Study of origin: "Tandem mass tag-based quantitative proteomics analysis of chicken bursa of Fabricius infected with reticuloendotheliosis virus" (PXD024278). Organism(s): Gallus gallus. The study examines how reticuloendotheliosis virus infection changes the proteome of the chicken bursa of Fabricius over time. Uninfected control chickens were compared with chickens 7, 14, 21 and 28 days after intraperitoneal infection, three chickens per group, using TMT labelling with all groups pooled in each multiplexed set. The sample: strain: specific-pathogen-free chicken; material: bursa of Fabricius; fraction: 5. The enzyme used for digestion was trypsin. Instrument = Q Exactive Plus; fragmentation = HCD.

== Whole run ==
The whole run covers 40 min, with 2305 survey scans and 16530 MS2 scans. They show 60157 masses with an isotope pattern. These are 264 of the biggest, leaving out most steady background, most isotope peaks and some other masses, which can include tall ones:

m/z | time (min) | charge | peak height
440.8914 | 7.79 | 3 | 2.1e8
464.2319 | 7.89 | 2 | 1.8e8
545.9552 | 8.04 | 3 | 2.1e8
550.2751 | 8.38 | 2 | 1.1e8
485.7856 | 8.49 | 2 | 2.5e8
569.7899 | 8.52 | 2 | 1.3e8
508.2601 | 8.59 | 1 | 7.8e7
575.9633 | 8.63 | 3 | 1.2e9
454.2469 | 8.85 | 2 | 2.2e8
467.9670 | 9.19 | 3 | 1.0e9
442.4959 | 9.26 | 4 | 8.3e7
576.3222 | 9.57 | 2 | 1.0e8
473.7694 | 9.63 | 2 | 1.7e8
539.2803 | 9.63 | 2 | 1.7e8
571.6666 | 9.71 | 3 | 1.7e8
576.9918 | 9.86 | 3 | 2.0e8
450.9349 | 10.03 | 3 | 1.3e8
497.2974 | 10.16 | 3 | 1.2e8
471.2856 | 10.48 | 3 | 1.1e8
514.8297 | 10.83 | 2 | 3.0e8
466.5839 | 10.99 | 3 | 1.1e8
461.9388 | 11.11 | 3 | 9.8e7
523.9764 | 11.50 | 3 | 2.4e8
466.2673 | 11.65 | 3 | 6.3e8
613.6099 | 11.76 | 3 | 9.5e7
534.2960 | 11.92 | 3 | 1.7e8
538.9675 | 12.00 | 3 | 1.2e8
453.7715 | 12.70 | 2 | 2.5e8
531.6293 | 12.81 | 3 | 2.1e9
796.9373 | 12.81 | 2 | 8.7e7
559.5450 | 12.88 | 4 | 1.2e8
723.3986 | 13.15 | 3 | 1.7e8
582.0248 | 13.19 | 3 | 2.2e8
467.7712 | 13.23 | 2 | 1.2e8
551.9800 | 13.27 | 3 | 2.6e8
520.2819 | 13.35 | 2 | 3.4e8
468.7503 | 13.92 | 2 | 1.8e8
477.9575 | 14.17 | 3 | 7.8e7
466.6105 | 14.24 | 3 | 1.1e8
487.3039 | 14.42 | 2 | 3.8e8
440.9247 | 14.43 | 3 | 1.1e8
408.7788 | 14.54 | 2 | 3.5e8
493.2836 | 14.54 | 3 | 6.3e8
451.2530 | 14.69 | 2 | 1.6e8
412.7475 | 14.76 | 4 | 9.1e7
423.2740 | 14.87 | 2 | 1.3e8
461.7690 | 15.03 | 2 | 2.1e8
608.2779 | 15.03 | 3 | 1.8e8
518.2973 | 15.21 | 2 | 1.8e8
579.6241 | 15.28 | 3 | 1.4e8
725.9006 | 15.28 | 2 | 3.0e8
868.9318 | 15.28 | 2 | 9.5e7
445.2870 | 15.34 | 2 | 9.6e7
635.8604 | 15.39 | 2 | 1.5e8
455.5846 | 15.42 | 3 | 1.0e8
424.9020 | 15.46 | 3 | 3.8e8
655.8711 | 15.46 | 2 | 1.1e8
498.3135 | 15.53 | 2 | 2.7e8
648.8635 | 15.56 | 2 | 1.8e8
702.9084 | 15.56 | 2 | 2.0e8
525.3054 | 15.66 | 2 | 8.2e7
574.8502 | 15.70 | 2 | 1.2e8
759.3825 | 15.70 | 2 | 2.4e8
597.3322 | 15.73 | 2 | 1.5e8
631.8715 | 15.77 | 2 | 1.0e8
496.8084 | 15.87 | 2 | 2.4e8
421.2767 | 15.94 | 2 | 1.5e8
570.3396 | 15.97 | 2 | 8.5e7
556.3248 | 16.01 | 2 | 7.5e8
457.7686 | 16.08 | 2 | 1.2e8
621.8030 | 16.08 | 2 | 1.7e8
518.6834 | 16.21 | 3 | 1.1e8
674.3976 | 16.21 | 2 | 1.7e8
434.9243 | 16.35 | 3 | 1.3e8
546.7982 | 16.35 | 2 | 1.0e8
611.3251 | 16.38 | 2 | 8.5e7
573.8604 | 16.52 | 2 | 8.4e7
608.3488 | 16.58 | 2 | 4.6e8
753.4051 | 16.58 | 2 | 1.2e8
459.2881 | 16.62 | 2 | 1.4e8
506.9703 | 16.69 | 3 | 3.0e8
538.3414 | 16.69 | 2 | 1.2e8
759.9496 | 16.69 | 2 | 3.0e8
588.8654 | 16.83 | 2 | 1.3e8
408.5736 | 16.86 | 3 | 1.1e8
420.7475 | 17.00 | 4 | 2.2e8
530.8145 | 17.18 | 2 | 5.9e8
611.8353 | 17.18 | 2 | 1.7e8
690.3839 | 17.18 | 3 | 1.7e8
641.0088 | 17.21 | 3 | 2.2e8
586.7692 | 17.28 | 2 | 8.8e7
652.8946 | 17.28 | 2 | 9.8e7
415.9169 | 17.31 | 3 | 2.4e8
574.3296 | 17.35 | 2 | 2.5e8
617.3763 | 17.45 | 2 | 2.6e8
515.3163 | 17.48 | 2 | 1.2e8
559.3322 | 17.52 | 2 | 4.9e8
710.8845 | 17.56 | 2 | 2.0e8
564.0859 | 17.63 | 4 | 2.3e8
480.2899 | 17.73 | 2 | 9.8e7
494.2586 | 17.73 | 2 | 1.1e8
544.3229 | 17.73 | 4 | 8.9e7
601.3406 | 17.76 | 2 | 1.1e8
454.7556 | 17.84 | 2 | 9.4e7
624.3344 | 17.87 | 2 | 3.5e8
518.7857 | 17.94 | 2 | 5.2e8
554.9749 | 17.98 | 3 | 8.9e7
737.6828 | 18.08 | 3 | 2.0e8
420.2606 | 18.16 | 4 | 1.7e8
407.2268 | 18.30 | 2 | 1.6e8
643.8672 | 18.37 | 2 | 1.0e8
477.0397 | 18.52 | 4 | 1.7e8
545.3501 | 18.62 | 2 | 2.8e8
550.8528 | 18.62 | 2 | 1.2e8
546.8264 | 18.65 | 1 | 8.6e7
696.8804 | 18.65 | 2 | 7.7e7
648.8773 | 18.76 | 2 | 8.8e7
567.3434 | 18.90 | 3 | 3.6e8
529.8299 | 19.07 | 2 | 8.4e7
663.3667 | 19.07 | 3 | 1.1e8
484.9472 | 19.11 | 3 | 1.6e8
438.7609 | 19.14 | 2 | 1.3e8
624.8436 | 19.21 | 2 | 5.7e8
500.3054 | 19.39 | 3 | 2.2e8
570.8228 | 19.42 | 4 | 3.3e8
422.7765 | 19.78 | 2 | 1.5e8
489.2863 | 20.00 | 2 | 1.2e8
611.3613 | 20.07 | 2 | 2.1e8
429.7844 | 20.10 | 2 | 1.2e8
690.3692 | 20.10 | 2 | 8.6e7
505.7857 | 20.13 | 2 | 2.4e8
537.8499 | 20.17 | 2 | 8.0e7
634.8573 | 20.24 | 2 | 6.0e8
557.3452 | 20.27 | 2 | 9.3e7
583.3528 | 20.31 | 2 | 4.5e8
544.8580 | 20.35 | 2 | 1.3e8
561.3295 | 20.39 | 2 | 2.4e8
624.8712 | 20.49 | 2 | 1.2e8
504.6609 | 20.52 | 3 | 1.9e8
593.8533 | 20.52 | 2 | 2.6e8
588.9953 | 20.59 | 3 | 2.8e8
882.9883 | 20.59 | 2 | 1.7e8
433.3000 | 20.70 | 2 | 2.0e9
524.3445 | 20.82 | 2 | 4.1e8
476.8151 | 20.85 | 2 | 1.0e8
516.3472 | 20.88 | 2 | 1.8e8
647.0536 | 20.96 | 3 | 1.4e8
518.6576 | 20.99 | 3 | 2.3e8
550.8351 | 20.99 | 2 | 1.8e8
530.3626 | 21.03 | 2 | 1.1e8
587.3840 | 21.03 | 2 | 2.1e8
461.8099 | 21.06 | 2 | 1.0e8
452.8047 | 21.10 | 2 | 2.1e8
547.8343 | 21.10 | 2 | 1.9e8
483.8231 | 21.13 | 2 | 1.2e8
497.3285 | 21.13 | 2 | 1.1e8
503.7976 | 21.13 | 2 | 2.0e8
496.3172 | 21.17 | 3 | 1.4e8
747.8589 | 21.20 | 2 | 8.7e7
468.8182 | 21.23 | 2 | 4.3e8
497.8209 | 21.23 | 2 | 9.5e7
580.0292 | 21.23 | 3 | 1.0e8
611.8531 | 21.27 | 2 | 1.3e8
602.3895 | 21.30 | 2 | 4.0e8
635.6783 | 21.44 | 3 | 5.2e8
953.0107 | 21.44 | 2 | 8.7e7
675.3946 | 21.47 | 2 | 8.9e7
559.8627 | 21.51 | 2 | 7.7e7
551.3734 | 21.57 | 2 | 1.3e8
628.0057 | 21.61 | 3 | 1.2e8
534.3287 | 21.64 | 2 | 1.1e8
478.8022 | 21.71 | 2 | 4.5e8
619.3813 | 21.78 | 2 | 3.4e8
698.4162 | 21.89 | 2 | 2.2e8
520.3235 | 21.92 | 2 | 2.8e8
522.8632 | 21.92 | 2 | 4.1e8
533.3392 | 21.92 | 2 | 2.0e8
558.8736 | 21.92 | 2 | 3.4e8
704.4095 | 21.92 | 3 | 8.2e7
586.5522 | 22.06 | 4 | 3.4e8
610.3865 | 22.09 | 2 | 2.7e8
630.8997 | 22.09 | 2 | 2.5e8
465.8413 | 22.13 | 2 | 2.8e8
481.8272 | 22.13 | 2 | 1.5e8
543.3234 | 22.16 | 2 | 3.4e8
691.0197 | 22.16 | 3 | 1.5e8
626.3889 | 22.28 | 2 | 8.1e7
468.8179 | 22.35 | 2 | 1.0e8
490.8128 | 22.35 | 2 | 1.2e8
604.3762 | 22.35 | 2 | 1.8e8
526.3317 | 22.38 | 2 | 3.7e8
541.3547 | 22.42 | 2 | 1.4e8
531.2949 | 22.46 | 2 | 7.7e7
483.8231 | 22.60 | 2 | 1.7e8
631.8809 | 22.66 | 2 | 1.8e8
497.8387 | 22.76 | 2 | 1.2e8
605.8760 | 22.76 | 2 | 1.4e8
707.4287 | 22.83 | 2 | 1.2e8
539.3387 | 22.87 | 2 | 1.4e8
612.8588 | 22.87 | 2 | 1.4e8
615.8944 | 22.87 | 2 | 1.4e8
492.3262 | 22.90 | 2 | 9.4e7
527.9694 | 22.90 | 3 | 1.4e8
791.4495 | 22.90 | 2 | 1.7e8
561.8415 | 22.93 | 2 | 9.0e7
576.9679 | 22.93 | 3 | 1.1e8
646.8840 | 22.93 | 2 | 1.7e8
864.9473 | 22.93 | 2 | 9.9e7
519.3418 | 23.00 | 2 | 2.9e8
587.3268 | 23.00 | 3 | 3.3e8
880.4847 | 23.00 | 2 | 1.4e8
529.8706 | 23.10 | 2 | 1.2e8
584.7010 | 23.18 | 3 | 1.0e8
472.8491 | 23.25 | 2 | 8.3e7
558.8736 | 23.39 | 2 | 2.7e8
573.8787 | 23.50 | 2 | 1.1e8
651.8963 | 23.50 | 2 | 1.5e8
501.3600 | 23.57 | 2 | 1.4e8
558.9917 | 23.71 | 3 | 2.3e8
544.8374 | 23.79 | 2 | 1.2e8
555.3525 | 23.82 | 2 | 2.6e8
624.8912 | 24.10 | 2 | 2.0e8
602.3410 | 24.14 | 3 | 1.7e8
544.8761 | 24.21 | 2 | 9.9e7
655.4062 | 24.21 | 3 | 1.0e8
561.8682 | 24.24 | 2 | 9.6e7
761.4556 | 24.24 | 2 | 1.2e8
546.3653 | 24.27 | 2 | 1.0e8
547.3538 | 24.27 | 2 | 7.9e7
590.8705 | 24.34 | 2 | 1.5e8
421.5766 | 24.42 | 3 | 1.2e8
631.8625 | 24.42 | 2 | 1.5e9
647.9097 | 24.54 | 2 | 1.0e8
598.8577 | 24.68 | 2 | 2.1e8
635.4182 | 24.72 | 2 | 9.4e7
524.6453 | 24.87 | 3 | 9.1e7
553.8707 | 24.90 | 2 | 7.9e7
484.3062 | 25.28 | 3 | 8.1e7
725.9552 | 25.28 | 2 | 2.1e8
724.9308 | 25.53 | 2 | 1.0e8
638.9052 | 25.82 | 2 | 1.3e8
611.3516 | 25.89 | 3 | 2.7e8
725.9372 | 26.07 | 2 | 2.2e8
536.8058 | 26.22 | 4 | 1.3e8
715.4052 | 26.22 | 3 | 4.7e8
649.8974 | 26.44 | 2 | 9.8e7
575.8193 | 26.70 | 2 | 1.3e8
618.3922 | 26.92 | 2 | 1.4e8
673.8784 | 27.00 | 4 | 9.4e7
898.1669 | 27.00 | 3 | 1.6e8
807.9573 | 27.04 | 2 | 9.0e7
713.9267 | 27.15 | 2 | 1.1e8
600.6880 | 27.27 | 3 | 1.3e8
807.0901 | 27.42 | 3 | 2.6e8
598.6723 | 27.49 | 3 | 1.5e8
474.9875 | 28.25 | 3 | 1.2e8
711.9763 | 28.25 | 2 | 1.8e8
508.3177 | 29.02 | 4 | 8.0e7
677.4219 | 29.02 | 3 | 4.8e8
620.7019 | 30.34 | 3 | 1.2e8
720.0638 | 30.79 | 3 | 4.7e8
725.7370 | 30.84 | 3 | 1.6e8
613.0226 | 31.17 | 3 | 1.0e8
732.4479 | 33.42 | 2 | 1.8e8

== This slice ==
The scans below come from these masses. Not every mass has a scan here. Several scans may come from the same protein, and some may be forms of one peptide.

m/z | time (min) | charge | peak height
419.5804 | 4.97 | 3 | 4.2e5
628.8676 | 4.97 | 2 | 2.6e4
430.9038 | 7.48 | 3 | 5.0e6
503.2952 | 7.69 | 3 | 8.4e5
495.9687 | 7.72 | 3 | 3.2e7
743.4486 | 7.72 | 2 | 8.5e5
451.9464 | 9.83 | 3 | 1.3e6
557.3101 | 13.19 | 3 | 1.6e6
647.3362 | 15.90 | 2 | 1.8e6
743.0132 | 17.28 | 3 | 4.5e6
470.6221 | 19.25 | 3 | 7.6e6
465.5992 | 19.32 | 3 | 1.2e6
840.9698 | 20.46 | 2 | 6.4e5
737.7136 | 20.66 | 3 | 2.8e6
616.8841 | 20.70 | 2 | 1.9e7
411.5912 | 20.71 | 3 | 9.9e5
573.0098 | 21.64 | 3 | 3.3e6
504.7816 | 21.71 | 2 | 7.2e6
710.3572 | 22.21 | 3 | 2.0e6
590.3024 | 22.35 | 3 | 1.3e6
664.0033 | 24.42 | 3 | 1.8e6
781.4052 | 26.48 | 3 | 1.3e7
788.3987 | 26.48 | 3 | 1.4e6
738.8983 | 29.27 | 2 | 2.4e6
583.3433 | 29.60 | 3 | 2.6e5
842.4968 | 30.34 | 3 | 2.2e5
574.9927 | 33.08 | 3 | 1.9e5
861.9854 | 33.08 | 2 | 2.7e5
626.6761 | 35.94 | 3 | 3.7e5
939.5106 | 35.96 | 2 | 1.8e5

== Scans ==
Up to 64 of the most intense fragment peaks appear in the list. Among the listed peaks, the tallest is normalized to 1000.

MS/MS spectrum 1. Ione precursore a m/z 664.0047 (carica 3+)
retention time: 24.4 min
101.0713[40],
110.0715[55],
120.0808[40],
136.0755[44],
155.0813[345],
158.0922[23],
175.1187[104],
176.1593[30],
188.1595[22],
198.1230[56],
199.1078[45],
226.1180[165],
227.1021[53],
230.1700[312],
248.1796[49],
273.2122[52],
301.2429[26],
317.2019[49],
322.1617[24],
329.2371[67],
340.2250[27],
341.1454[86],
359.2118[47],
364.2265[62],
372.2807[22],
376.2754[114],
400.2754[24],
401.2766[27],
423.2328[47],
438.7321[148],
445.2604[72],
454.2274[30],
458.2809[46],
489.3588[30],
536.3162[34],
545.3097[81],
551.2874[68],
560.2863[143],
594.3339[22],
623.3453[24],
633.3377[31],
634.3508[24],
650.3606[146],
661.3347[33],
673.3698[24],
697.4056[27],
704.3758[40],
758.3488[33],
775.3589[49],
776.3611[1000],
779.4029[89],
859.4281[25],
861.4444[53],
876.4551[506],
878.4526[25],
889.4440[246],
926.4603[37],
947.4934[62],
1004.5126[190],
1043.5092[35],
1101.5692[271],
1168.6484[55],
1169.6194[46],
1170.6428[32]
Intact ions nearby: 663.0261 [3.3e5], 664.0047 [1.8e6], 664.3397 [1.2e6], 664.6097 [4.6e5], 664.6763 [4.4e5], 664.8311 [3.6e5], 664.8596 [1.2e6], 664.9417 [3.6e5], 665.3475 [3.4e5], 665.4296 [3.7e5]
Peptide: (tmt)-SQDTDLPGAPENLTFR [near certain]
Assigned peaks:
  101.07 imm. Q
  120.08 imm. F
  155.08 int. PG
  158.09 y1-NH3+
  175.12 y1+
  199.11 int. PE-CO
  226.12 int. PGA
  227.10 int. PE
  230.17 tag ion
  317.20 b1+
  341.15 int. PEN
  423.23 y3+
  438.73 y7++
  445.26 b2+
  454.23 int. PENL
  536.32 y4+
  551.29 y10++
  560.29 b3+
  633.34 y5-NH3+
  650.36 y5+
  661.33 b4+
  758.35 b5-H2O+
  776.36 b5+
  779.40 y6+
  859.43 y7-NH3+
  861.44 a6+
  876.46 y7+
  889.44 b6+
  947.49 y8+
  1004.51 y9+
  1043.51 b8+
  1101.57 y10+

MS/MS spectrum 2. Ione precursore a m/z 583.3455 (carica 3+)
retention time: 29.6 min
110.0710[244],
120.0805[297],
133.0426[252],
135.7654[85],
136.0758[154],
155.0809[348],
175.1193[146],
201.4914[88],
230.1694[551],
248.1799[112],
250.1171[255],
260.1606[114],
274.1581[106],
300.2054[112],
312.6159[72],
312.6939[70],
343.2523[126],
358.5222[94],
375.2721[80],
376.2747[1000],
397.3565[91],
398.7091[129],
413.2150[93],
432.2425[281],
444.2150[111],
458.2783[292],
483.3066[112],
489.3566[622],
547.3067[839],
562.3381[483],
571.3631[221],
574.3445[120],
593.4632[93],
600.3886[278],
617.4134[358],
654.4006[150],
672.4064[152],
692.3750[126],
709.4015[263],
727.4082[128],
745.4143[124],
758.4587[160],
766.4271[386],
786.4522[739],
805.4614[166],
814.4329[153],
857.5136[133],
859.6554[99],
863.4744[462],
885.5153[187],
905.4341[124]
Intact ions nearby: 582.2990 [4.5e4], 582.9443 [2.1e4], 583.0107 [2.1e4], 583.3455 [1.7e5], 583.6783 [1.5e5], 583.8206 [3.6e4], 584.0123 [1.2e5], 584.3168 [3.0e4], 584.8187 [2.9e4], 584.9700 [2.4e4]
Peptide: (tmt)-M(ox)AVPTC(cam)LLQLK(tmt) [very likely]
Assigned peaks:
  133.04 imm. C(cam)
  230.17 tag ion
  376.27 y1+
  483.31 b3-CH4SO+
  489.36 y2+
  547.31 b3+
  600.39 y3-NH3+
  617.41 y3+
  905.43 b6+

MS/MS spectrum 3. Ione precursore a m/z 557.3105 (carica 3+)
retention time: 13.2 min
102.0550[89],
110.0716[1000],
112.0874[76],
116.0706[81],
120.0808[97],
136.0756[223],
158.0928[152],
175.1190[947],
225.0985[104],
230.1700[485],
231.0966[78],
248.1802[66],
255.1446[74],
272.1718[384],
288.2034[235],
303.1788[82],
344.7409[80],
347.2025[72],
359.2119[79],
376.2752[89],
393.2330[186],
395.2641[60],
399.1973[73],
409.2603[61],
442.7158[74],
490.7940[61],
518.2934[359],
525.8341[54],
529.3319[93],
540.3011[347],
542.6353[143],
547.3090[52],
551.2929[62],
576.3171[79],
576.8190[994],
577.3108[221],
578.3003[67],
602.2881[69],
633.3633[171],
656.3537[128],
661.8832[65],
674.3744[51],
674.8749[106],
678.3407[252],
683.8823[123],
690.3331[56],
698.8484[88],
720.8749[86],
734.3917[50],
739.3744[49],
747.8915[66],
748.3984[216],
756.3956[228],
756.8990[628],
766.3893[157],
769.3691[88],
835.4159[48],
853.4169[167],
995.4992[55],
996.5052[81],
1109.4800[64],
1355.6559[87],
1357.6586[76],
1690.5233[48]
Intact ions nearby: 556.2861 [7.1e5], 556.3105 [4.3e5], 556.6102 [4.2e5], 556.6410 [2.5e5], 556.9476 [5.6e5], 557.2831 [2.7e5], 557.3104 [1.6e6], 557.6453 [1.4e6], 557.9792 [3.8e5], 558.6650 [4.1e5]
Peptide: (tmt)-EK(tmt)TYGDITER [near certain]
Assigned peaks:
  102.06 imm. E
  112.09 imm. R-NH3
  136.08 imm. Y
  158.09 y1-NH3+
  175.12 y1+
  230.17 tag ion
  359.21 b1+
  409.26 b3++
  490.79 b4++
  518.29 y4+
  576.82 b6++
  633.36 b7++
  656.35 y9++
  674.87 b8-H2O++
  683.88 b8++
  690.33 y6+
  748.40 b9++
  853.42 y7+

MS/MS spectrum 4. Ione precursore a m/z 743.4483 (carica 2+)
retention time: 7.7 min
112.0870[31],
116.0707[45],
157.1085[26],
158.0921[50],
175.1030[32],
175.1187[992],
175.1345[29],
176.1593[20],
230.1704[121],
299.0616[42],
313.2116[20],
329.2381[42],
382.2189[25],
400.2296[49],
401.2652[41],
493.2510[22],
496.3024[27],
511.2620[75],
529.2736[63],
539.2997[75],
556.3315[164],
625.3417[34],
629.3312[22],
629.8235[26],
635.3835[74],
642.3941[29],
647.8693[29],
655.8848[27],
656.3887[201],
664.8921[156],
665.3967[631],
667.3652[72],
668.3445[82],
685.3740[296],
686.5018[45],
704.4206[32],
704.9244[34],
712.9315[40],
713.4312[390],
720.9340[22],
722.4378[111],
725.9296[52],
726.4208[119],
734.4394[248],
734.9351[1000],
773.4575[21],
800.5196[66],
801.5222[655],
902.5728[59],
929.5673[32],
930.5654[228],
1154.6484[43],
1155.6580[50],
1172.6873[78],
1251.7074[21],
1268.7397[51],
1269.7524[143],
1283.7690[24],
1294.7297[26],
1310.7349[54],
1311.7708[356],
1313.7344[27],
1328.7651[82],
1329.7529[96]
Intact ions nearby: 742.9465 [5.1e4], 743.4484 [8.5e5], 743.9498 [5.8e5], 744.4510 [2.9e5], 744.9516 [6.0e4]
Peptide: (tmt)-VK(tmt)DEPQRR [near certain]
Assigned peaks:
  112.09 imm. R-NH3
  157.11 y1-H2O+
  158.09 y1-NH3+
  175.12 y1+
  230.17 tag ion
  313.21 y2-H2O+
  329.24 b1+
  382.22 int. PQR
  511.26 int. EPQR
  539.30 y4-NH3+
  556.33 y4+
  656.39 b7++
  667.37 y5-H2O+
  668.34 y5-NH3+
  685.37 y5+
  686.50 b2+
  734.44 p-H2O++
  734.94 p-NH3++
  801.52 b3+
  902.57 a4+
  930.57 b4+
  1311.77 b7+

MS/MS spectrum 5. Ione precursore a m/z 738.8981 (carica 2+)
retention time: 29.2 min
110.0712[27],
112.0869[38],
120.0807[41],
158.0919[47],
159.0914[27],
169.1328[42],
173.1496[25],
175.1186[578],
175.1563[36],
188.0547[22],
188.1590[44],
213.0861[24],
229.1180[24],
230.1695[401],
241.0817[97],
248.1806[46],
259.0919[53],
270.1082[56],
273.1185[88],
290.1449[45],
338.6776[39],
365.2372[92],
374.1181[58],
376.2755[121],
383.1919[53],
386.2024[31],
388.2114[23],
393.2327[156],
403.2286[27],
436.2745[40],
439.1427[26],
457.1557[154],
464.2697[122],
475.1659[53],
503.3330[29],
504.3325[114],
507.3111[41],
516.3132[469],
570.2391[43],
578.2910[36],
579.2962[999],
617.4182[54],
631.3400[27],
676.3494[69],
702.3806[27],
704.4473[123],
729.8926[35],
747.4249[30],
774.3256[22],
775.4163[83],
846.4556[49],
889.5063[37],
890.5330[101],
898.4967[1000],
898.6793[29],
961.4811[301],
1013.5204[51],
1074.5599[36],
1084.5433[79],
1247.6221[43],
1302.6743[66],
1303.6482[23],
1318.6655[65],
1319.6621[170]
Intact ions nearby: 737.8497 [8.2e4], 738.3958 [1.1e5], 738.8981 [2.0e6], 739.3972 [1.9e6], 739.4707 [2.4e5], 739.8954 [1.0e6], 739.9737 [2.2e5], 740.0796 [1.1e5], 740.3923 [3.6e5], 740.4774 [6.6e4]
Peptide: (tmt)-YADPVADLLDR [near certain]
Assigned peaks:
  112.09 imm. R-NH3
  158.09 y1-NH3+
  175.12 y1+
  213.09 int. DP
  229.12 int. DL
  230.17 tag ion
  273.12 y2-NH3+
  290.14 y2+
  365.24 a1+
  383.19 int. ADPV
  386.20 y3-NH3+
  393.23 b1+
  403.23 y3+
  436.27 a2+
  464.27 b2+
  516.31 y4+
  579.30 b3+
  631.34 y5+
  676.35 b4+
  702.38 y6+
  729.89 p-H2O++
  747.42 a5+
  775.42 b5+
  846.46 b6+
  898.50 y8+
  961.48 b7+
  1013.52 y9+
  1074.56 b8+
  1302.67 b10+

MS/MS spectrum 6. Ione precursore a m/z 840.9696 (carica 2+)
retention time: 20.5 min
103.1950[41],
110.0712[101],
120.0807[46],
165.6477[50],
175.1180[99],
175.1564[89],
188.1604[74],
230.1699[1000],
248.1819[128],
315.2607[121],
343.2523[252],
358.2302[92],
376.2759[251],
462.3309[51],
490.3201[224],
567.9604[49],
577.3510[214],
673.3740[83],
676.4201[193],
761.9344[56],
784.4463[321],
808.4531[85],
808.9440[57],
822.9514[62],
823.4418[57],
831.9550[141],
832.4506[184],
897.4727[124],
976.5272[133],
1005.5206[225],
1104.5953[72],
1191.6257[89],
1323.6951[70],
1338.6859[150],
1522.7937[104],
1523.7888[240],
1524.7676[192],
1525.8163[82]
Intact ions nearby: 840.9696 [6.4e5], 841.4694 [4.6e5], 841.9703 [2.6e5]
Peptide: (tmt)-LFSQGQDVSNK(tmt) [near certain]
Assigned peaks:
  120.08 imm. F
  230.17 tag ion
  315.26 a1+
  343.25 b1+
  376.28 y1+
  462.33 a2+
  490.32 b2+
  577.35 b3+
  676.42 y4+
  831.96 p-H2O++
  832.45 p-NH3++
  976.53 y7+
  1005.52 b7+
  1104.60 b8+
  1191.63 b9+
  1338.69 y10+

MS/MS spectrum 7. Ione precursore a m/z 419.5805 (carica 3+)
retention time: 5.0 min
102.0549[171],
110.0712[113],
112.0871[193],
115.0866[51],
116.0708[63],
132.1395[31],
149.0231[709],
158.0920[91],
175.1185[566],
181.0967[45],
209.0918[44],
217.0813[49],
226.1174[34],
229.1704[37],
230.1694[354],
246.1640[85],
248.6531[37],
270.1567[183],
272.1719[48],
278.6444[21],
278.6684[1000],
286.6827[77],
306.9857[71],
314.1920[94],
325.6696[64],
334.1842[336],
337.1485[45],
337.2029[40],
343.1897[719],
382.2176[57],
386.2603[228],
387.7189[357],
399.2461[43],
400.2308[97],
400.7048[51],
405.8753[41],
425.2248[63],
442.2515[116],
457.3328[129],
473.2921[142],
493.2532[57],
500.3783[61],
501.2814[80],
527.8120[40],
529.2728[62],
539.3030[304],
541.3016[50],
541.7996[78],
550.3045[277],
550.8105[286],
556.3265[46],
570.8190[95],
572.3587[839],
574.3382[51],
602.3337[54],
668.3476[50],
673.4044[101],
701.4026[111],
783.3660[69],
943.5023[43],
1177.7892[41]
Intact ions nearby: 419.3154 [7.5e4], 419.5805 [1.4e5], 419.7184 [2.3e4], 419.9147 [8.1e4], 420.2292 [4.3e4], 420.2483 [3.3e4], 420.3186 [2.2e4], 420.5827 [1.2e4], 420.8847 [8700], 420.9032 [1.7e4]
Compared with scan 4, the neutral mass is about 229.16 Da lighter. Shared peaks include scan 4's y1+ and y4+. Shifted by that mass: scan 4's b2+ to 457.33, b3+ to 572.36, b4+ to 701.40.
Peptide: VK(tmt)DEPQRR [very likely]
Assigned peaks:
  102.05 imm. E
  112.09 imm. R-NH3
  158.09 y1-NH3+
  175.12 y1+
  226.12 int. PQ
  229.17 b2++
  230.17 tag ion
  270.16 y4-NH3++
  278.67 y4++
  286.68 b3++
  314.19 y2-NH3+
  334.18 y5-H2O++
  343.19 y5++
  382.22 int. PQR
  400.70 y6++
  442.25 y3-NH3+
  457.33 b2+
  473.29 int. K(tmt)D
  539.30 y4-NH3+
  556.33 y4+
  570.82 y7-NH3++
  572.36 b3+
  602.33 int. K(tmt)DE
  668.35 y5-NH3+
  673.40 a4+
  701.40 b4+
  783.37 y6-NH3+

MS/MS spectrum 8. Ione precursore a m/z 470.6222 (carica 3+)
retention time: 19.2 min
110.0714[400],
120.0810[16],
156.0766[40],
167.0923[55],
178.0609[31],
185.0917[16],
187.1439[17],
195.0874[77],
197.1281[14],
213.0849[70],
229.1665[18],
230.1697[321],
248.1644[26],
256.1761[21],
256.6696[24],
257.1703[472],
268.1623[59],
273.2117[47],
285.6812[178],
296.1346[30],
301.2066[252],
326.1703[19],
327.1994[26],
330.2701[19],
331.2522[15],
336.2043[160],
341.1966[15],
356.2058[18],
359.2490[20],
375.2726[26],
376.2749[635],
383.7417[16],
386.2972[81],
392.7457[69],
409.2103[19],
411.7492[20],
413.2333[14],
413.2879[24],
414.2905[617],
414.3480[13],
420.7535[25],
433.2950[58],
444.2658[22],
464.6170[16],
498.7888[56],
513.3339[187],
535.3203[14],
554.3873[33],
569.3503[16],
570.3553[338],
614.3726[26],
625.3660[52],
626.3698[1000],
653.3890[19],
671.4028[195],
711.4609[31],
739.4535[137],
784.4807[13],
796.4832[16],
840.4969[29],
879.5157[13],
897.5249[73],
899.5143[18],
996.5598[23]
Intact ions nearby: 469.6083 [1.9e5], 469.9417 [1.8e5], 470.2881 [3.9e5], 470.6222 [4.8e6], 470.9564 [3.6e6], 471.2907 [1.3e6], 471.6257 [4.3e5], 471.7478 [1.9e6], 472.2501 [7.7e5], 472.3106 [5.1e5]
Peptide: (tmt)-AIPDITGHK(tmt) [near certain]
Assigned peaks:
  110.07 imm. H
  167.09 int. GH-CO
  185.09 int. PD-CO
  195.09 int. GH
  213.08 int. PD
  230.17 tag ion
  257.17 y2++
  273.21 a1+
  285.68 y3++
  296.13 int. TGH
  301.21 b1+
  326.17 int. IPD
  327.20 y4-H2O++
  336.20 y4++
  359.25 y1-NH3+
  376.27 y1+
  383.74 y5-H2O++
  386.30 a2+
  392.75 y5++
  414.29 b2+
  464.62 p-H2O+++
  498.79 y7++
  513.33 y2+
  570.36 y3+
  626.37 b4+
  653.39 y4-H2O+
  671.40 y4+
  711.46 a5+
  739.45 b5+
  784.48 y5+
  840.50 b6+
  879.52 b7-H2O+
  897.52 b7+
  899.51 y6+
  996.56 y7+

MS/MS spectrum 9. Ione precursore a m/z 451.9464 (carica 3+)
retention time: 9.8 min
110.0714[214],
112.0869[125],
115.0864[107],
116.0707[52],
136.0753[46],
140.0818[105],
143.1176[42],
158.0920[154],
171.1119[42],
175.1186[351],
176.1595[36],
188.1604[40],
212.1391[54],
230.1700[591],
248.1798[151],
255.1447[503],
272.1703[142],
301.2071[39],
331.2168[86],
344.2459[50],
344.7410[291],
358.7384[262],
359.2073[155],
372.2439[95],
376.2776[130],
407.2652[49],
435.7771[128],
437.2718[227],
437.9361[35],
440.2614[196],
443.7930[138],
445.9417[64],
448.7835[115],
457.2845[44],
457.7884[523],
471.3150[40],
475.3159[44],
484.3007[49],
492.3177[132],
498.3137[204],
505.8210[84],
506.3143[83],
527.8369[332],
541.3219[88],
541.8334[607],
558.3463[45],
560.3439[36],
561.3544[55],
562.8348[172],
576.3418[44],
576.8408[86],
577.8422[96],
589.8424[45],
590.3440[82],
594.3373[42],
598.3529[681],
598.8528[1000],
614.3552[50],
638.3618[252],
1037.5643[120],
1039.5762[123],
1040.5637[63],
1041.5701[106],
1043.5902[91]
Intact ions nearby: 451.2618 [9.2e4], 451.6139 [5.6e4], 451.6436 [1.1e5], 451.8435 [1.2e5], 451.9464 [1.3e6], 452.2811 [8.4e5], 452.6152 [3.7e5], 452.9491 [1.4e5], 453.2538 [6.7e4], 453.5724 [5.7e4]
Peptide: (tmt)-EK(tmt)PTPAPR [near certain]
Assigned peaks:
  112.09 imm. R-NH3
  158.09 y1-NH3+
  175.12 y1+
  230.17 tag ion
  255.14 y2-NH3+
  272.17 y2+
  331.22 a1+
  358.74 b2++
  407.27 b3++
  440.26 y4+
  445.94 p-H2O+++
  448.78 b4-H2O++
  457.79 b4++
  498.31 y7++
  506.31 b5++
  541.83 b6++
  638.36 y6+

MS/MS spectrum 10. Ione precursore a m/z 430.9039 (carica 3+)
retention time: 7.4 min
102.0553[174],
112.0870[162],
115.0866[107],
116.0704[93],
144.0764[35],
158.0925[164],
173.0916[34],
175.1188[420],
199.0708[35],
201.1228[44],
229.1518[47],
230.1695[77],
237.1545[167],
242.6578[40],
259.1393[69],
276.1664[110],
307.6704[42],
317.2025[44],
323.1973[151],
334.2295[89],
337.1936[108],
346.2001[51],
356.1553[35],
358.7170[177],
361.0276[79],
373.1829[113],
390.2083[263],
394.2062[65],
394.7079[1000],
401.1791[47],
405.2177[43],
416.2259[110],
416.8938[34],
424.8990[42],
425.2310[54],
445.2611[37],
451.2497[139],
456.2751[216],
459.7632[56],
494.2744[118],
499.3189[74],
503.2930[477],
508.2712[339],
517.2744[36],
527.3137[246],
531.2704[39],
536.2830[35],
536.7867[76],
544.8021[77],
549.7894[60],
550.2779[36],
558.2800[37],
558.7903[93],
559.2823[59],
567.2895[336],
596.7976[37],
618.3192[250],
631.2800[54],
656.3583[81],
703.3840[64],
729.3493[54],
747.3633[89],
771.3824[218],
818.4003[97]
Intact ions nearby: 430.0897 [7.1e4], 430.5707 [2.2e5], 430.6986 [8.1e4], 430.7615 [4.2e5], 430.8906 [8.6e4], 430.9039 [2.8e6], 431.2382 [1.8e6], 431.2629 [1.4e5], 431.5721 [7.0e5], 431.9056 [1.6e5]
Peptide: (tmt)-SRAEDLNTR [near certain]
Assigned peaks:
  102.06 imm. E
  112.09 imm. R-NH3
  158.09 y1-NH3+
  175.12 y1+
  230.17 tag ion
  237.15 b2++
  259.14 y2-NH3+
  276.17 y2+
  317.20 b1+
  337.19 b4++
  373.18 y3-NH3+
  390.21 y3+
  394.71 b5++
  424.90 p-H2O+++
  425.23 p-NH3+++
  451.25 b6++
  456.28 b2-NH3+
  503.29 y4+
  508.27 b7++
  527.31 b3-NH3+
  549.79 b8-H2O++
  550.28 b8-NH3++
  558.79 b8++
  618.32 y5+
  656.36 b4-NH3+
  729.35 y6-H2O+
  747.36 y6+
  771.38 b5-NH3+
  818.40 y7+

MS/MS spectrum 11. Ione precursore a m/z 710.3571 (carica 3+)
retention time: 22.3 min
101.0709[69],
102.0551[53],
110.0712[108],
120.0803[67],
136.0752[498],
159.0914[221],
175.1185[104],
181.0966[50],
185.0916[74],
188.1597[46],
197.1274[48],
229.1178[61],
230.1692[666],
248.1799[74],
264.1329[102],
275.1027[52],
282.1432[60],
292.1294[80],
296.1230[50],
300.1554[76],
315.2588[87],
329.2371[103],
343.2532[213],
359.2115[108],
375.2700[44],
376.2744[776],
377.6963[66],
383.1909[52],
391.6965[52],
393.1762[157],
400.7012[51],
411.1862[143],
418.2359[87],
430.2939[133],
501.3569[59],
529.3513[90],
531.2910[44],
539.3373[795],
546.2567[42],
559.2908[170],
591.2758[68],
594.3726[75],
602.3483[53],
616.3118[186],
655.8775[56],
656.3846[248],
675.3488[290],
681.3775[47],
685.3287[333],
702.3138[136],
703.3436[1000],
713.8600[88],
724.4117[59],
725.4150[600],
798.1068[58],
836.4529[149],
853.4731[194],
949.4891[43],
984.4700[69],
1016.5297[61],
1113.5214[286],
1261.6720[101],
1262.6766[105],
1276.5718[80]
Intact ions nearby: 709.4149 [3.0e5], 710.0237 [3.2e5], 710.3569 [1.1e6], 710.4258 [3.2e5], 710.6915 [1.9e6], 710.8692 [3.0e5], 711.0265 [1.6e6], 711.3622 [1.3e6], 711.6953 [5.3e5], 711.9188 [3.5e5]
Peptide: (tmt)-EAEGSPPSEYQWYK(tmt) [near certain]
Assigned peaks:
  101.07 imm. Q
  102.06 imm. E
  136.08 imm. Y
  159.09 imm. W
  185.09 int. SP
  230.17 tag ion
  264.13 int. YQ-CO
  282.14 int. SPP
  292.13 int. YQ
  359.21 b1+
  376.27 y1+
  411.19 int. PPSE
  531.29 a3+
  539.34 y2+
  559.29 b3+
  616.31 b4+
  675.35 a5+
  685.33 b5-H2O+
  703.34 b5+
  713.86 y9++
  725.42 y3+
  836.45 y4-NH3+
  853.47 y4+
  984.47 b8+
  1016.53 y5+
  1113.52 b9+

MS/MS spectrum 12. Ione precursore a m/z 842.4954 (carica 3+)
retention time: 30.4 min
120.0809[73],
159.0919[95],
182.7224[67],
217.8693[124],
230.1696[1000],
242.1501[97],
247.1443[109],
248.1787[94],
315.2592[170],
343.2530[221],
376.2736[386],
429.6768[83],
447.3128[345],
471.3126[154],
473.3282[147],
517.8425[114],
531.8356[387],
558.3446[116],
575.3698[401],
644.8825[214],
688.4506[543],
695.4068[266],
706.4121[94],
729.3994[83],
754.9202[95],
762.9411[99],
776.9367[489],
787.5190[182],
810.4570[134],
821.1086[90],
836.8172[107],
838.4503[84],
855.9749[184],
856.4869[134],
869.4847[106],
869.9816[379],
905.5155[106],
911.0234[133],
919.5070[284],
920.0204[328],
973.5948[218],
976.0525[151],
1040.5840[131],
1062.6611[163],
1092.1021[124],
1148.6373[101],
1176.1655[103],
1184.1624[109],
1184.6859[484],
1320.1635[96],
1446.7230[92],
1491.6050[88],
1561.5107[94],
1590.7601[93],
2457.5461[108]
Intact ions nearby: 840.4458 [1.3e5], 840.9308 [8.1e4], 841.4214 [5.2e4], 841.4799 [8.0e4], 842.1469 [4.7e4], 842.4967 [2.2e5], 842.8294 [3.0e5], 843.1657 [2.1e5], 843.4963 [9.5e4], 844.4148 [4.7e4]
Peptide: (tmt)-IQSFK(tmt)PETYWVLQAK(tmt) [near certain]
Assigned peaks:
  120.08 imm. F
  159.09 imm. W
  230.17 tag ion
  242.15 int. LQ
  315.26 a1+
  343.25 b1+
  376.27 y1+
  447.31 y2+
  471.31 b2+
  531.84 b5++
  558.34 b3+
  575.37 y3+
  644.88 b7++
  688.45 y4+
  695.41 b8++
  776.94 b9++
  787.52 y5+
  836.82 p-NH3+++
  869.98 b10++
  911.02 y11++
  919.51 b11++
  973.59 y6+
  976.05 b12++
  1062.66 b5+
  1092.10 y14++

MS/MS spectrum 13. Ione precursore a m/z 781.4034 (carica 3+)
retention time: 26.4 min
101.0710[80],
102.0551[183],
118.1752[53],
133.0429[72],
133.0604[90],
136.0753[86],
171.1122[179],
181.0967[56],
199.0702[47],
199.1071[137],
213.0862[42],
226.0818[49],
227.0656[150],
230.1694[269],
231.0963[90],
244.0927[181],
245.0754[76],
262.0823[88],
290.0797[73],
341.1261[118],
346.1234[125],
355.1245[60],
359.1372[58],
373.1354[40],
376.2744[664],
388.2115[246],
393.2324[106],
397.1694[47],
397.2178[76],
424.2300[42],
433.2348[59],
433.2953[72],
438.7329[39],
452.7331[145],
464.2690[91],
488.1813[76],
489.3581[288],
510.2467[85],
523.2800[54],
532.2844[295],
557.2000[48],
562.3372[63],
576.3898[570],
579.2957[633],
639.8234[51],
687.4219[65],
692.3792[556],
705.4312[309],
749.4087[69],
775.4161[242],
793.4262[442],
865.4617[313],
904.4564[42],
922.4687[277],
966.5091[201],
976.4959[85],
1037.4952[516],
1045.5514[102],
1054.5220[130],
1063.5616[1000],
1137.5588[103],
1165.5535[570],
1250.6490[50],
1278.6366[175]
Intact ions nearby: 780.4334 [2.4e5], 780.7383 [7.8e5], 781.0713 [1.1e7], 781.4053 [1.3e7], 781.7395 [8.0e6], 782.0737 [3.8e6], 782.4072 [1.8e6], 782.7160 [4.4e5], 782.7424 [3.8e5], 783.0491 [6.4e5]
Peptide: (tmt)-YADLTEDQLPTC(cam)ESLK(tmt) picked at isotope +1 [near certain]
Assigned peaks:
  101.07 imm. Q
  102.06 imm. E
  133.04 imm. C(cam)
  136.08 imm. Y
  171.11 int. PT-CO
  181.10 int. PT-H2O
  199.11 int. PT
  213.09 int. TE-H2O
  227.07 int. ED-H2O
  230.17 tag ion
  231.10 int. TE
  244.09 int. DQ
  245.08 int. ED
  262.08 int. TC(cam)
  290.08 int. C(cam)E
  341.13 int. PTC(cam)-H2O
  346.12 int. TED
  355.12 int. EDQ-H2O
  359.14 int. PTC(cam)
  373.14 int. EDQ
  376.27 y1+
  393.23 b1+
  424.23 y5-H2O++
  433.23 y5++
  464.27 b2+
  488.18 int. PTC(cam)E
  489.36 y2+
  523.28 y7-H2O++
  532.28 y7++
  576.39 y3+
  579.30 b3+
  687.42 y4-H2O+
  692.38 b4+
  705.43 y4+
  775.42 b5-H2O+
  793.43 b5+
  865.46 y5+
  904.46 b6-H2O+
  922.47 b6+
  966.51 y6+
  1037.50 b7+
  1045.55 y7-H2O+
  1063.56 y7+
  1137.56 a8+
  1165.55 b8+
  1250.65 a9+
  1278.64 b9+

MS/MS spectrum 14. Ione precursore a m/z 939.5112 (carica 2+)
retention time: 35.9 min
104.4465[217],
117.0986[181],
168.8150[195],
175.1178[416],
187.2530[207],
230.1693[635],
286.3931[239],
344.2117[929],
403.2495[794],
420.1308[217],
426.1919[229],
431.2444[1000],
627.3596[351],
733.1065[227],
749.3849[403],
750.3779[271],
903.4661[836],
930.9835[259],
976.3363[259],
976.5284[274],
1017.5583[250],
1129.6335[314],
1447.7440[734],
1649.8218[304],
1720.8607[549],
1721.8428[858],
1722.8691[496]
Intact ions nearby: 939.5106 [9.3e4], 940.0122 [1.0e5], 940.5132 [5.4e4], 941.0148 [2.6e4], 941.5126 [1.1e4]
Peptide: (tmt)-NSPVFELLPC(cam)GFLR [very likely]
Assigned peaks:
  175.12 y1+
  230.17 tag ion
  344.21 b1+
  403.25 a2+
  431.24 b2+
  627.36 b4+
  749.38 y6+
  903.47 b6+
  930.98 p-NH3++
  1129.63 b8+
  1447.74 y12+

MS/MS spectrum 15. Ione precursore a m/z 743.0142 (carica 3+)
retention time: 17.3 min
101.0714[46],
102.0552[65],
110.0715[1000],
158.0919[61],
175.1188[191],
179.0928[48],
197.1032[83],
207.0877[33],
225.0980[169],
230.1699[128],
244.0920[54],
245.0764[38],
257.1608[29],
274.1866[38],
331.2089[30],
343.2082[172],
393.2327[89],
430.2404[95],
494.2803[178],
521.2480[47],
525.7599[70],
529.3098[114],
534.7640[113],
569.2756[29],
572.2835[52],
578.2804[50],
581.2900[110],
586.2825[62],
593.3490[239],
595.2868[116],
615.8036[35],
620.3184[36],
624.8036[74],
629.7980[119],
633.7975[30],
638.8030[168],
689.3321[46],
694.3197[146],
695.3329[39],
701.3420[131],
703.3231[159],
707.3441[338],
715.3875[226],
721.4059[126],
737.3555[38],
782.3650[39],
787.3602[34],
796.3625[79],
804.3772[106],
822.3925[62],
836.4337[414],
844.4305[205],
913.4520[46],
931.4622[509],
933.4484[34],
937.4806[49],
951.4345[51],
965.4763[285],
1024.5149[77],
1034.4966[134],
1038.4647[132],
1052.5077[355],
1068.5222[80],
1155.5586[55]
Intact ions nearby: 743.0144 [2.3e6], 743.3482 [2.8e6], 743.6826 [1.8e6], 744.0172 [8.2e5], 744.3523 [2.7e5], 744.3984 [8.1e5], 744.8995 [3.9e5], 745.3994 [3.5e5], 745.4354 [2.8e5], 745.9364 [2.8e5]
Peptide: (tmt)-YTVQDESHSEW(ox)VSC(cam)VR [likely]
Assigned peaks:
  101.07 imm. Q
  102.06 imm. E
  110.07 imm. H
  158.09 y1-NH3+
  175.12 y1+
  197.10 int. SH-CO
  207.09 int. SH-H2O
  225.10 int. SH
  230.17 tag ion
  244.09 int. QD
  245.08 int. DE
  257.16 y2-NH3+
  274.19 y2+
  393.23 b1+
  494.28 b2+
  521.25 y4+
  586.28 b8-H2O++
  593.35 b3+
  595.29 b8++
  620.32 y5+
  629.80 b9-H2O++
  638.80 b9++
  694.32 b10-H2O++
  703.32 b10++
  721.41 b4+
  822.39 y6+
  836.43 b5+
  937.48 a6+
  951.43 y7+
  965.48 b6+
  1024.51 a7+
  1034.50 b7-H2O+
  1038.46 y8+
  1052.51 b7+

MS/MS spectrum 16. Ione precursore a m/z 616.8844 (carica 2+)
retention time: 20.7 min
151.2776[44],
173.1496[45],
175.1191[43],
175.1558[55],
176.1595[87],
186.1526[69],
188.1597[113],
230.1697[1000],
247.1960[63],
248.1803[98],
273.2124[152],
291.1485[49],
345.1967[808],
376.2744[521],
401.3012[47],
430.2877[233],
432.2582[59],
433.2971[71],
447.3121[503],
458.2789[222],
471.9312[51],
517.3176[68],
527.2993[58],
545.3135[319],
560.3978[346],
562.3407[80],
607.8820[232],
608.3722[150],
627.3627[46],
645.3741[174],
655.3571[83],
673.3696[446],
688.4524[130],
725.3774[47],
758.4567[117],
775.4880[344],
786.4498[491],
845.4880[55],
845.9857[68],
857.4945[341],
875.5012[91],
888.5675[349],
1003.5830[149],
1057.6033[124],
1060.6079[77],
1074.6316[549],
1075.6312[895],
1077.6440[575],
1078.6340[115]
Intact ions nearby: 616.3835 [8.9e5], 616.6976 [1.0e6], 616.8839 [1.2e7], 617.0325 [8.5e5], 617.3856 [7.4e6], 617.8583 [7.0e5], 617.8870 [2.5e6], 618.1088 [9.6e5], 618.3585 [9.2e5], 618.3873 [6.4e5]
Peptide: (tmt)-DLSQLAK(tmt) [near certain]
Assigned peaks:
  230.17 tag ion
  345.20 b1+
  376.27 y1+
  430.29 a2+
  447.31 y2+
  458.28 b2+
  517.32 a3+
  527.30 b3-H2O+
  545.31 b3+
  560.40 y3+
  607.88 p-H2O++
  608.37 p-NH3++
  645.37 a4+
  655.36 b4-H2O+
  673.37 b4+
  688.45 y4+
  758.46 y5-NH3+
  775.49 y5+
  786.45 b5+
  857.49 b6+
  888.57 y6+

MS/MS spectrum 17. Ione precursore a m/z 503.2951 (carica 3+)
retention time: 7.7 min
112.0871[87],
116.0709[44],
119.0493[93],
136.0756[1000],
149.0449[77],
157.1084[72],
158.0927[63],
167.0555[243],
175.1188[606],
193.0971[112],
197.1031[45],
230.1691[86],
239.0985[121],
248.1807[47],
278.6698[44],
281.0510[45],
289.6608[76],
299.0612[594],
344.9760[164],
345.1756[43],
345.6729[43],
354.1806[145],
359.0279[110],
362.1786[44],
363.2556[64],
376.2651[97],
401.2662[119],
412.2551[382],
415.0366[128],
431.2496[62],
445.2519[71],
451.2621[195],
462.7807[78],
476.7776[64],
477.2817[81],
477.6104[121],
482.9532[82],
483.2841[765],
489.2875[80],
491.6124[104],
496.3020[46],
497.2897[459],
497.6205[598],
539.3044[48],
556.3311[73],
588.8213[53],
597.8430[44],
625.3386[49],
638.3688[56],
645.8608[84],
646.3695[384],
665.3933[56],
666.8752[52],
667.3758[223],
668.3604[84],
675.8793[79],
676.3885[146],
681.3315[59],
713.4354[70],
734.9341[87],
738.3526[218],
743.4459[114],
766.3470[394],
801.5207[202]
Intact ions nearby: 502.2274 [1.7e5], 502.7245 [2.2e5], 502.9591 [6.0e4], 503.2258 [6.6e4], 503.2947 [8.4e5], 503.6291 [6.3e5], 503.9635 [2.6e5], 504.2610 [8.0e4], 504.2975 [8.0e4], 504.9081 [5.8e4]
Peptide: unknown

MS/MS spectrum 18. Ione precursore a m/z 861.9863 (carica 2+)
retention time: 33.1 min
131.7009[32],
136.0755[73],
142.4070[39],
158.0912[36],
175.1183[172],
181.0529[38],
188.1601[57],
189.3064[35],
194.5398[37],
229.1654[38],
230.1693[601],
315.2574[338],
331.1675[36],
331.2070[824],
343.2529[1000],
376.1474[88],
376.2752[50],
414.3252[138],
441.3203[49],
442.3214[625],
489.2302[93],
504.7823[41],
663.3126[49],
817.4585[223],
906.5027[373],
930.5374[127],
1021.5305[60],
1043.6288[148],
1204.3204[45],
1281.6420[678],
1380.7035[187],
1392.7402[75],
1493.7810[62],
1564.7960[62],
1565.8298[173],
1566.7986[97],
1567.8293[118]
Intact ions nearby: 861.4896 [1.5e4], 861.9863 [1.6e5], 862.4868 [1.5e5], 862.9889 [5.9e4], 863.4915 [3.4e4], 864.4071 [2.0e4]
Peptide: (tmt)-LVPYDLLYADGVR [near certain]
Assigned peaks:
  136.08 imm. Y
  158.09 y1-NH3+
  175.12 y1+
  230.17 tag ion
  315.26 a1+
  331.21 y3+
  343.25 b1+
  376.15 int. PYD
  414.33 a2+
  442.32 b2+
  489.23 int. PYDL
  663.31 y6-NH3+
  817.46 b5+
  906.50 y8+
  930.54 b6+
  1021.53 y9+
  1043.63 b7+
  1281.64 y11+
  1380.70 y12+
  1392.74 b10+

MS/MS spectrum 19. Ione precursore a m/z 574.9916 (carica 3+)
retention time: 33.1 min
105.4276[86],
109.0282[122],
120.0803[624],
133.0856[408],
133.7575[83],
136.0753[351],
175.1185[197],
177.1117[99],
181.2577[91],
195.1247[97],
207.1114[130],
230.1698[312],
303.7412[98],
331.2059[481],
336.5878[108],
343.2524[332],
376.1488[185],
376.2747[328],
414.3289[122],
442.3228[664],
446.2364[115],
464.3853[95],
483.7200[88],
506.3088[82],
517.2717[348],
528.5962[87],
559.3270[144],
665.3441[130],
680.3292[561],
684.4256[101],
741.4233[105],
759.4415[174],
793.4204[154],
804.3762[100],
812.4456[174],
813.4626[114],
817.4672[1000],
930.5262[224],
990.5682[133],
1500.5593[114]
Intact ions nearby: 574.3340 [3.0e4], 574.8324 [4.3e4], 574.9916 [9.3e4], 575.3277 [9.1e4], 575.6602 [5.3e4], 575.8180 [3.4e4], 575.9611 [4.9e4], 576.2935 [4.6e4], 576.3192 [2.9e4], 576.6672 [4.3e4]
The same neutral mass as scan 18, at another charge and at about the same time. Shared peaks include scan 18's b1+, b2+, b5+, y1+ and y3+.
Peptide: (tmt)-LVPYDLLYADGVR [near certain]
Assigned peaks:
  136.08 imm. Y
  175.12 y1+
  230.17 tag ion
  331.21 y3+
  343.25 b1+
  376.15 int. PYD
  414.33 a2+
  442.32 b2+
  446.24 y4+
  517.27 y5+
  680.33 y6+
  684.43 b4-H2O+
  793.42 y7+
  817.47 b5+

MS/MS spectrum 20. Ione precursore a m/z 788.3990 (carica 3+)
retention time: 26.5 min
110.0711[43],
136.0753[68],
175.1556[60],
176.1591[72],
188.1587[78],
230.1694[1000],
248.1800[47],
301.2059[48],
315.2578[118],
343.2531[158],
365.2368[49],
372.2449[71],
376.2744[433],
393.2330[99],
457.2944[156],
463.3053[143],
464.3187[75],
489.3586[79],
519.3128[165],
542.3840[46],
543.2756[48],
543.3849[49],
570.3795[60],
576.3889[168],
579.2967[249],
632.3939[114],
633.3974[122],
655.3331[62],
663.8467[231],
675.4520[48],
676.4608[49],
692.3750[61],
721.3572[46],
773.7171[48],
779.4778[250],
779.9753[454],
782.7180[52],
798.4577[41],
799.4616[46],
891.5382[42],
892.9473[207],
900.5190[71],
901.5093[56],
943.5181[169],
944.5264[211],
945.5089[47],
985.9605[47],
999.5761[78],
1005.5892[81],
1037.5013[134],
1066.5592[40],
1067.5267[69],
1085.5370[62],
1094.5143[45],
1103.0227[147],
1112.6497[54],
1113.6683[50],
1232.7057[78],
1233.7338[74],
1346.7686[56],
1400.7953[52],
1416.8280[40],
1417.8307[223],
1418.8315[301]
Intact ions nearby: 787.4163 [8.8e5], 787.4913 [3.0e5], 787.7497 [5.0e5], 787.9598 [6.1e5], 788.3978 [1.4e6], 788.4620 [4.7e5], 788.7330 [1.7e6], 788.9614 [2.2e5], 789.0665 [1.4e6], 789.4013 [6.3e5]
Peptide: (tmt)-YADLTEDQLPTC(cam)ESLK(tmt) plus a sodium ion in place of a proton (+21.982 Da), site not determined [very likely]
Assigned peaks:
  136.08 imm. Y
  230.17 tag ion
  365.24 a1+
  376.27 y1+
  393.23 b1+
  489.36 y2+
  543.28 y7++
  576.39 y3+
  579.30 b3+
  655.33 y9-NH3++
  663.85 y9++
  692.38 b4+
  721.36 y10++
  782.72 p-NH3+++
  892.95 y13++
  1037.50 b7+
  1067.53 y7-H2O+
  1085.54 y7+

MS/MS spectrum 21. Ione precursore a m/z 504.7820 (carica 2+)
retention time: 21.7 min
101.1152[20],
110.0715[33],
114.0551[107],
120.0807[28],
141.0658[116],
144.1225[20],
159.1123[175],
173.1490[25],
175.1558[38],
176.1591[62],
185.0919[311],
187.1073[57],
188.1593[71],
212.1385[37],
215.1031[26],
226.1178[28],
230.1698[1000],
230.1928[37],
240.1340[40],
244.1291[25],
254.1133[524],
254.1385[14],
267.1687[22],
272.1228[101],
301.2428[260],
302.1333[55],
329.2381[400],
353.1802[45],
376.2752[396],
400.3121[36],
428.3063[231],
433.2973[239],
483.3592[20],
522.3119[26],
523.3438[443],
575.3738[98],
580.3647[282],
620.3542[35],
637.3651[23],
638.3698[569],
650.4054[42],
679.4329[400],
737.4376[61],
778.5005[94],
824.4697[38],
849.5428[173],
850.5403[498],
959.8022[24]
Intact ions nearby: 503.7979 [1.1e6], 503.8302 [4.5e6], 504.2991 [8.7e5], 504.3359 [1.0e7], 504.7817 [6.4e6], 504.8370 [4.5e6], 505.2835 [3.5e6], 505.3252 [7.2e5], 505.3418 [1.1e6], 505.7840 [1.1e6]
Peptide: (ac)-AASVDFK(tmt) [near certain]
Assigned peaks:
  114.06 b1+
  120.08 imm. F
  185.09 b2+
  230.17 tag ion
  244.13 a3+
  254.11 b3-H2O+
  272.12 b3+
  302.13 int. SVD
  353.18 b4-H2O+
  376.28 y1+
  523.34 y2+
  620.35 y3-H2O+
  638.37 y3+
  737.44 y4+
  824.47 y5+

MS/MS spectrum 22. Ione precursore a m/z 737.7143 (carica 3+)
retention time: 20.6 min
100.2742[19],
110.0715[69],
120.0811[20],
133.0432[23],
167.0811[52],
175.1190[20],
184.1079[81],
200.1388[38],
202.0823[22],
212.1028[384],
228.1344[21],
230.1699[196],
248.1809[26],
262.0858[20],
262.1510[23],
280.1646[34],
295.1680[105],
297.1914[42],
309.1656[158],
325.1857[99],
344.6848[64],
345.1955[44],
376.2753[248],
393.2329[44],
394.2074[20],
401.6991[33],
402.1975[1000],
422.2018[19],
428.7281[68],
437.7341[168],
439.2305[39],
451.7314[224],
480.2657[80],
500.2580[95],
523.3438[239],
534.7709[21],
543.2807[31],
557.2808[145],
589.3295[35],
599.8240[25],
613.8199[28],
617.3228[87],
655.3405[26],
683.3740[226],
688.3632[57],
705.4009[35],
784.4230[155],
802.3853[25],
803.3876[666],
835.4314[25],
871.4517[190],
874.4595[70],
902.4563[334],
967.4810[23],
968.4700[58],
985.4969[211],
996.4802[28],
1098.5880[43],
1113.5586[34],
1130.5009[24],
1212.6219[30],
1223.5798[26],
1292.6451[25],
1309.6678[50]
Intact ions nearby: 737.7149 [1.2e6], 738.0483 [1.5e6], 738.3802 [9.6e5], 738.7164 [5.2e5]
Peptide: (tmt)-YSHADVPNINSTC(cam)FK(tmt) [near certain]
Assigned peaks:
  110.07 imm. H
  120.08 imm. F
  133.04 imm. C(cam)
  184.11 int. PN-CO
  200.14 int. NI-CO
  202.08 int. NS
  212.10 int. PN
  228.13 int. NI
  230.17 tag ion
  262.09 int. TC(cam)
  309.17 b3++
  325.19 int. PNI
  344.68 b4++
  376.28 y1+
  393.23 b1+
  402.20 b5++
  439.23 int. PNIN
  451.73 b6++
  480.27 b2+
  500.26 b7++
  523.34 y2+
  557.28 b8++
  589.33 a3+
  613.82 b9++
  617.32 b3+
  655.34 y9++
  683.37 y3+
  688.36 b4+
  784.42 y4+
  803.39 b5+
  871.45 y5+
  874.46 a6+
  902.46 b6+
  967.48 y6-H2O+
  968.47 y6-NH3+
  985.50 y6+
  1098.59 y7+
  1113.56 b8+
  1212.62 y8+
  1292.65 y9-NH3+
  1309.67 y9+

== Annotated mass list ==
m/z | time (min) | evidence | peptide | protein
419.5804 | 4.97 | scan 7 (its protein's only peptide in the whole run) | VK(tmt)DEPQRR | HMGN2 (rests on one peptide)
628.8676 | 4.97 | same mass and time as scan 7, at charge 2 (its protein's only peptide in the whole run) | VK(tmt)DEPQRR | HMGN2 (rests on one peptide)
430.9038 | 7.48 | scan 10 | (tmt)-SRAEDLNTR | TMED7
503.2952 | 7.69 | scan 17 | unassigned | -
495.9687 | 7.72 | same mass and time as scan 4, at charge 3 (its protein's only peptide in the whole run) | (tmt)-VK(tmt)DEPQRR | HMGN2 (rests on one peptide)
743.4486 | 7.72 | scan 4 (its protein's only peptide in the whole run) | (tmt)-VK(tmt)DEPQRR | HMGN2 (rests on one peptide)
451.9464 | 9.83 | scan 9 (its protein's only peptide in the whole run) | (tmt)-EK(tmt)PTPAPR | NDUFAF4 (rests on one peptide)
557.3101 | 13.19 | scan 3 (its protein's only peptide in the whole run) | (tmt)-EK(tmt)TYGDITER | GALNT6 (rests on one peptide)
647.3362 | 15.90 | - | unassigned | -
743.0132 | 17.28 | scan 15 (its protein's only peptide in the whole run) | (tmt)-YTVQDESHSEW(ox)VSC(cam)VR (uncertain) | RACK1, if the peptide is right (rests on one peptide)
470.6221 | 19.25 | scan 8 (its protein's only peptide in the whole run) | (tmt)-AIPDITGHK(tmt) | NPTN (rests on one peptide)
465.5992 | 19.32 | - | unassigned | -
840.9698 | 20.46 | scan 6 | (tmt)-LFSQGQDVSNK(tmt) | AFDN
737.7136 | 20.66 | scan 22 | (tmt)-YSHADVPNINSTC(cam)FK(tmt) | AFDN
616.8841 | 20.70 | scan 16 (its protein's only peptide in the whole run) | (tmt)-DLSQLAK(tmt) | Alpha-1,4 glucan phosphorylase (Q7ZZK3) (rests on one peptide)
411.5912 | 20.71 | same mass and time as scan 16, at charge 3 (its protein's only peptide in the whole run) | (tmt)-DLSQLAK(tmt) | Alpha-1,4 glucan phosphorylase (Q7ZZK3) (rests on one peptide)
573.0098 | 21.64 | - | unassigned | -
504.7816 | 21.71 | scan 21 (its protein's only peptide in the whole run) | (ac)-AASVDFK(tmt) | NXT2 (rests on one peptide)
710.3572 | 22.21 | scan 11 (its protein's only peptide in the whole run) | (tmt)-EAEGSPPSEYQWYK(tmt) | JAM2 (rests on one peptide)
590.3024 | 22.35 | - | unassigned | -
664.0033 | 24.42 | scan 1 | (tmt)-SQDTDLPGAPENLTFR | AFDN
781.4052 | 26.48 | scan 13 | (tmt)-YADLTEDQLPTC(cam)ESLK(tmt) picked at isotope +1 | PGAM1
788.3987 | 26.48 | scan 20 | (tmt)-YADLTEDQLPTC(cam)ESLK(tmt) with a sodium ion in place of a proton (+21.982 Da) (unlocalised) | PGAM1
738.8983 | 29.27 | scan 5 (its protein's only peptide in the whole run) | (tmt)-YADPVADLLDR | NFI1 (rests on one peptide)
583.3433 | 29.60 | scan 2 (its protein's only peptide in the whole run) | (tmt)-M(ox)AVPTC(cam)LLQLK(tmt) | COMMD9 (rests on one peptide)
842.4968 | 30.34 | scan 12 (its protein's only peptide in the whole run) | (tmt)-IQSFK(tmt)PETYWVLQAK(tmt) | TOP3B (rests on one peptide)
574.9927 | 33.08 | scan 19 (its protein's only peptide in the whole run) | (tmt)-LVPYDLLYADGVR | P3H3 (rests on one peptide)
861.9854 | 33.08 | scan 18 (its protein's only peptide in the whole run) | (tmt)-LVPYDLLYADGVR | P3H3 (rests on one peptide)
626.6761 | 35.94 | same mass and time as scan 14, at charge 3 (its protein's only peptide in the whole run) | (tmt)-NSPVFELLPC(cam)GFLR | AAAS (rests on one peptide)
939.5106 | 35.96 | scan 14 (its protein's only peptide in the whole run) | (tmt)-NSPVFELLPC(cam)GFLR | AAAS (rests on one peptide)

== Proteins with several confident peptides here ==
- Scans 1, 6 and 22: 3 peptides of Afadin (AFDN, A0A8V0XL29). These scans cover residues 845-859, 1844-1859 and 1864-1874 of its 1891 residues.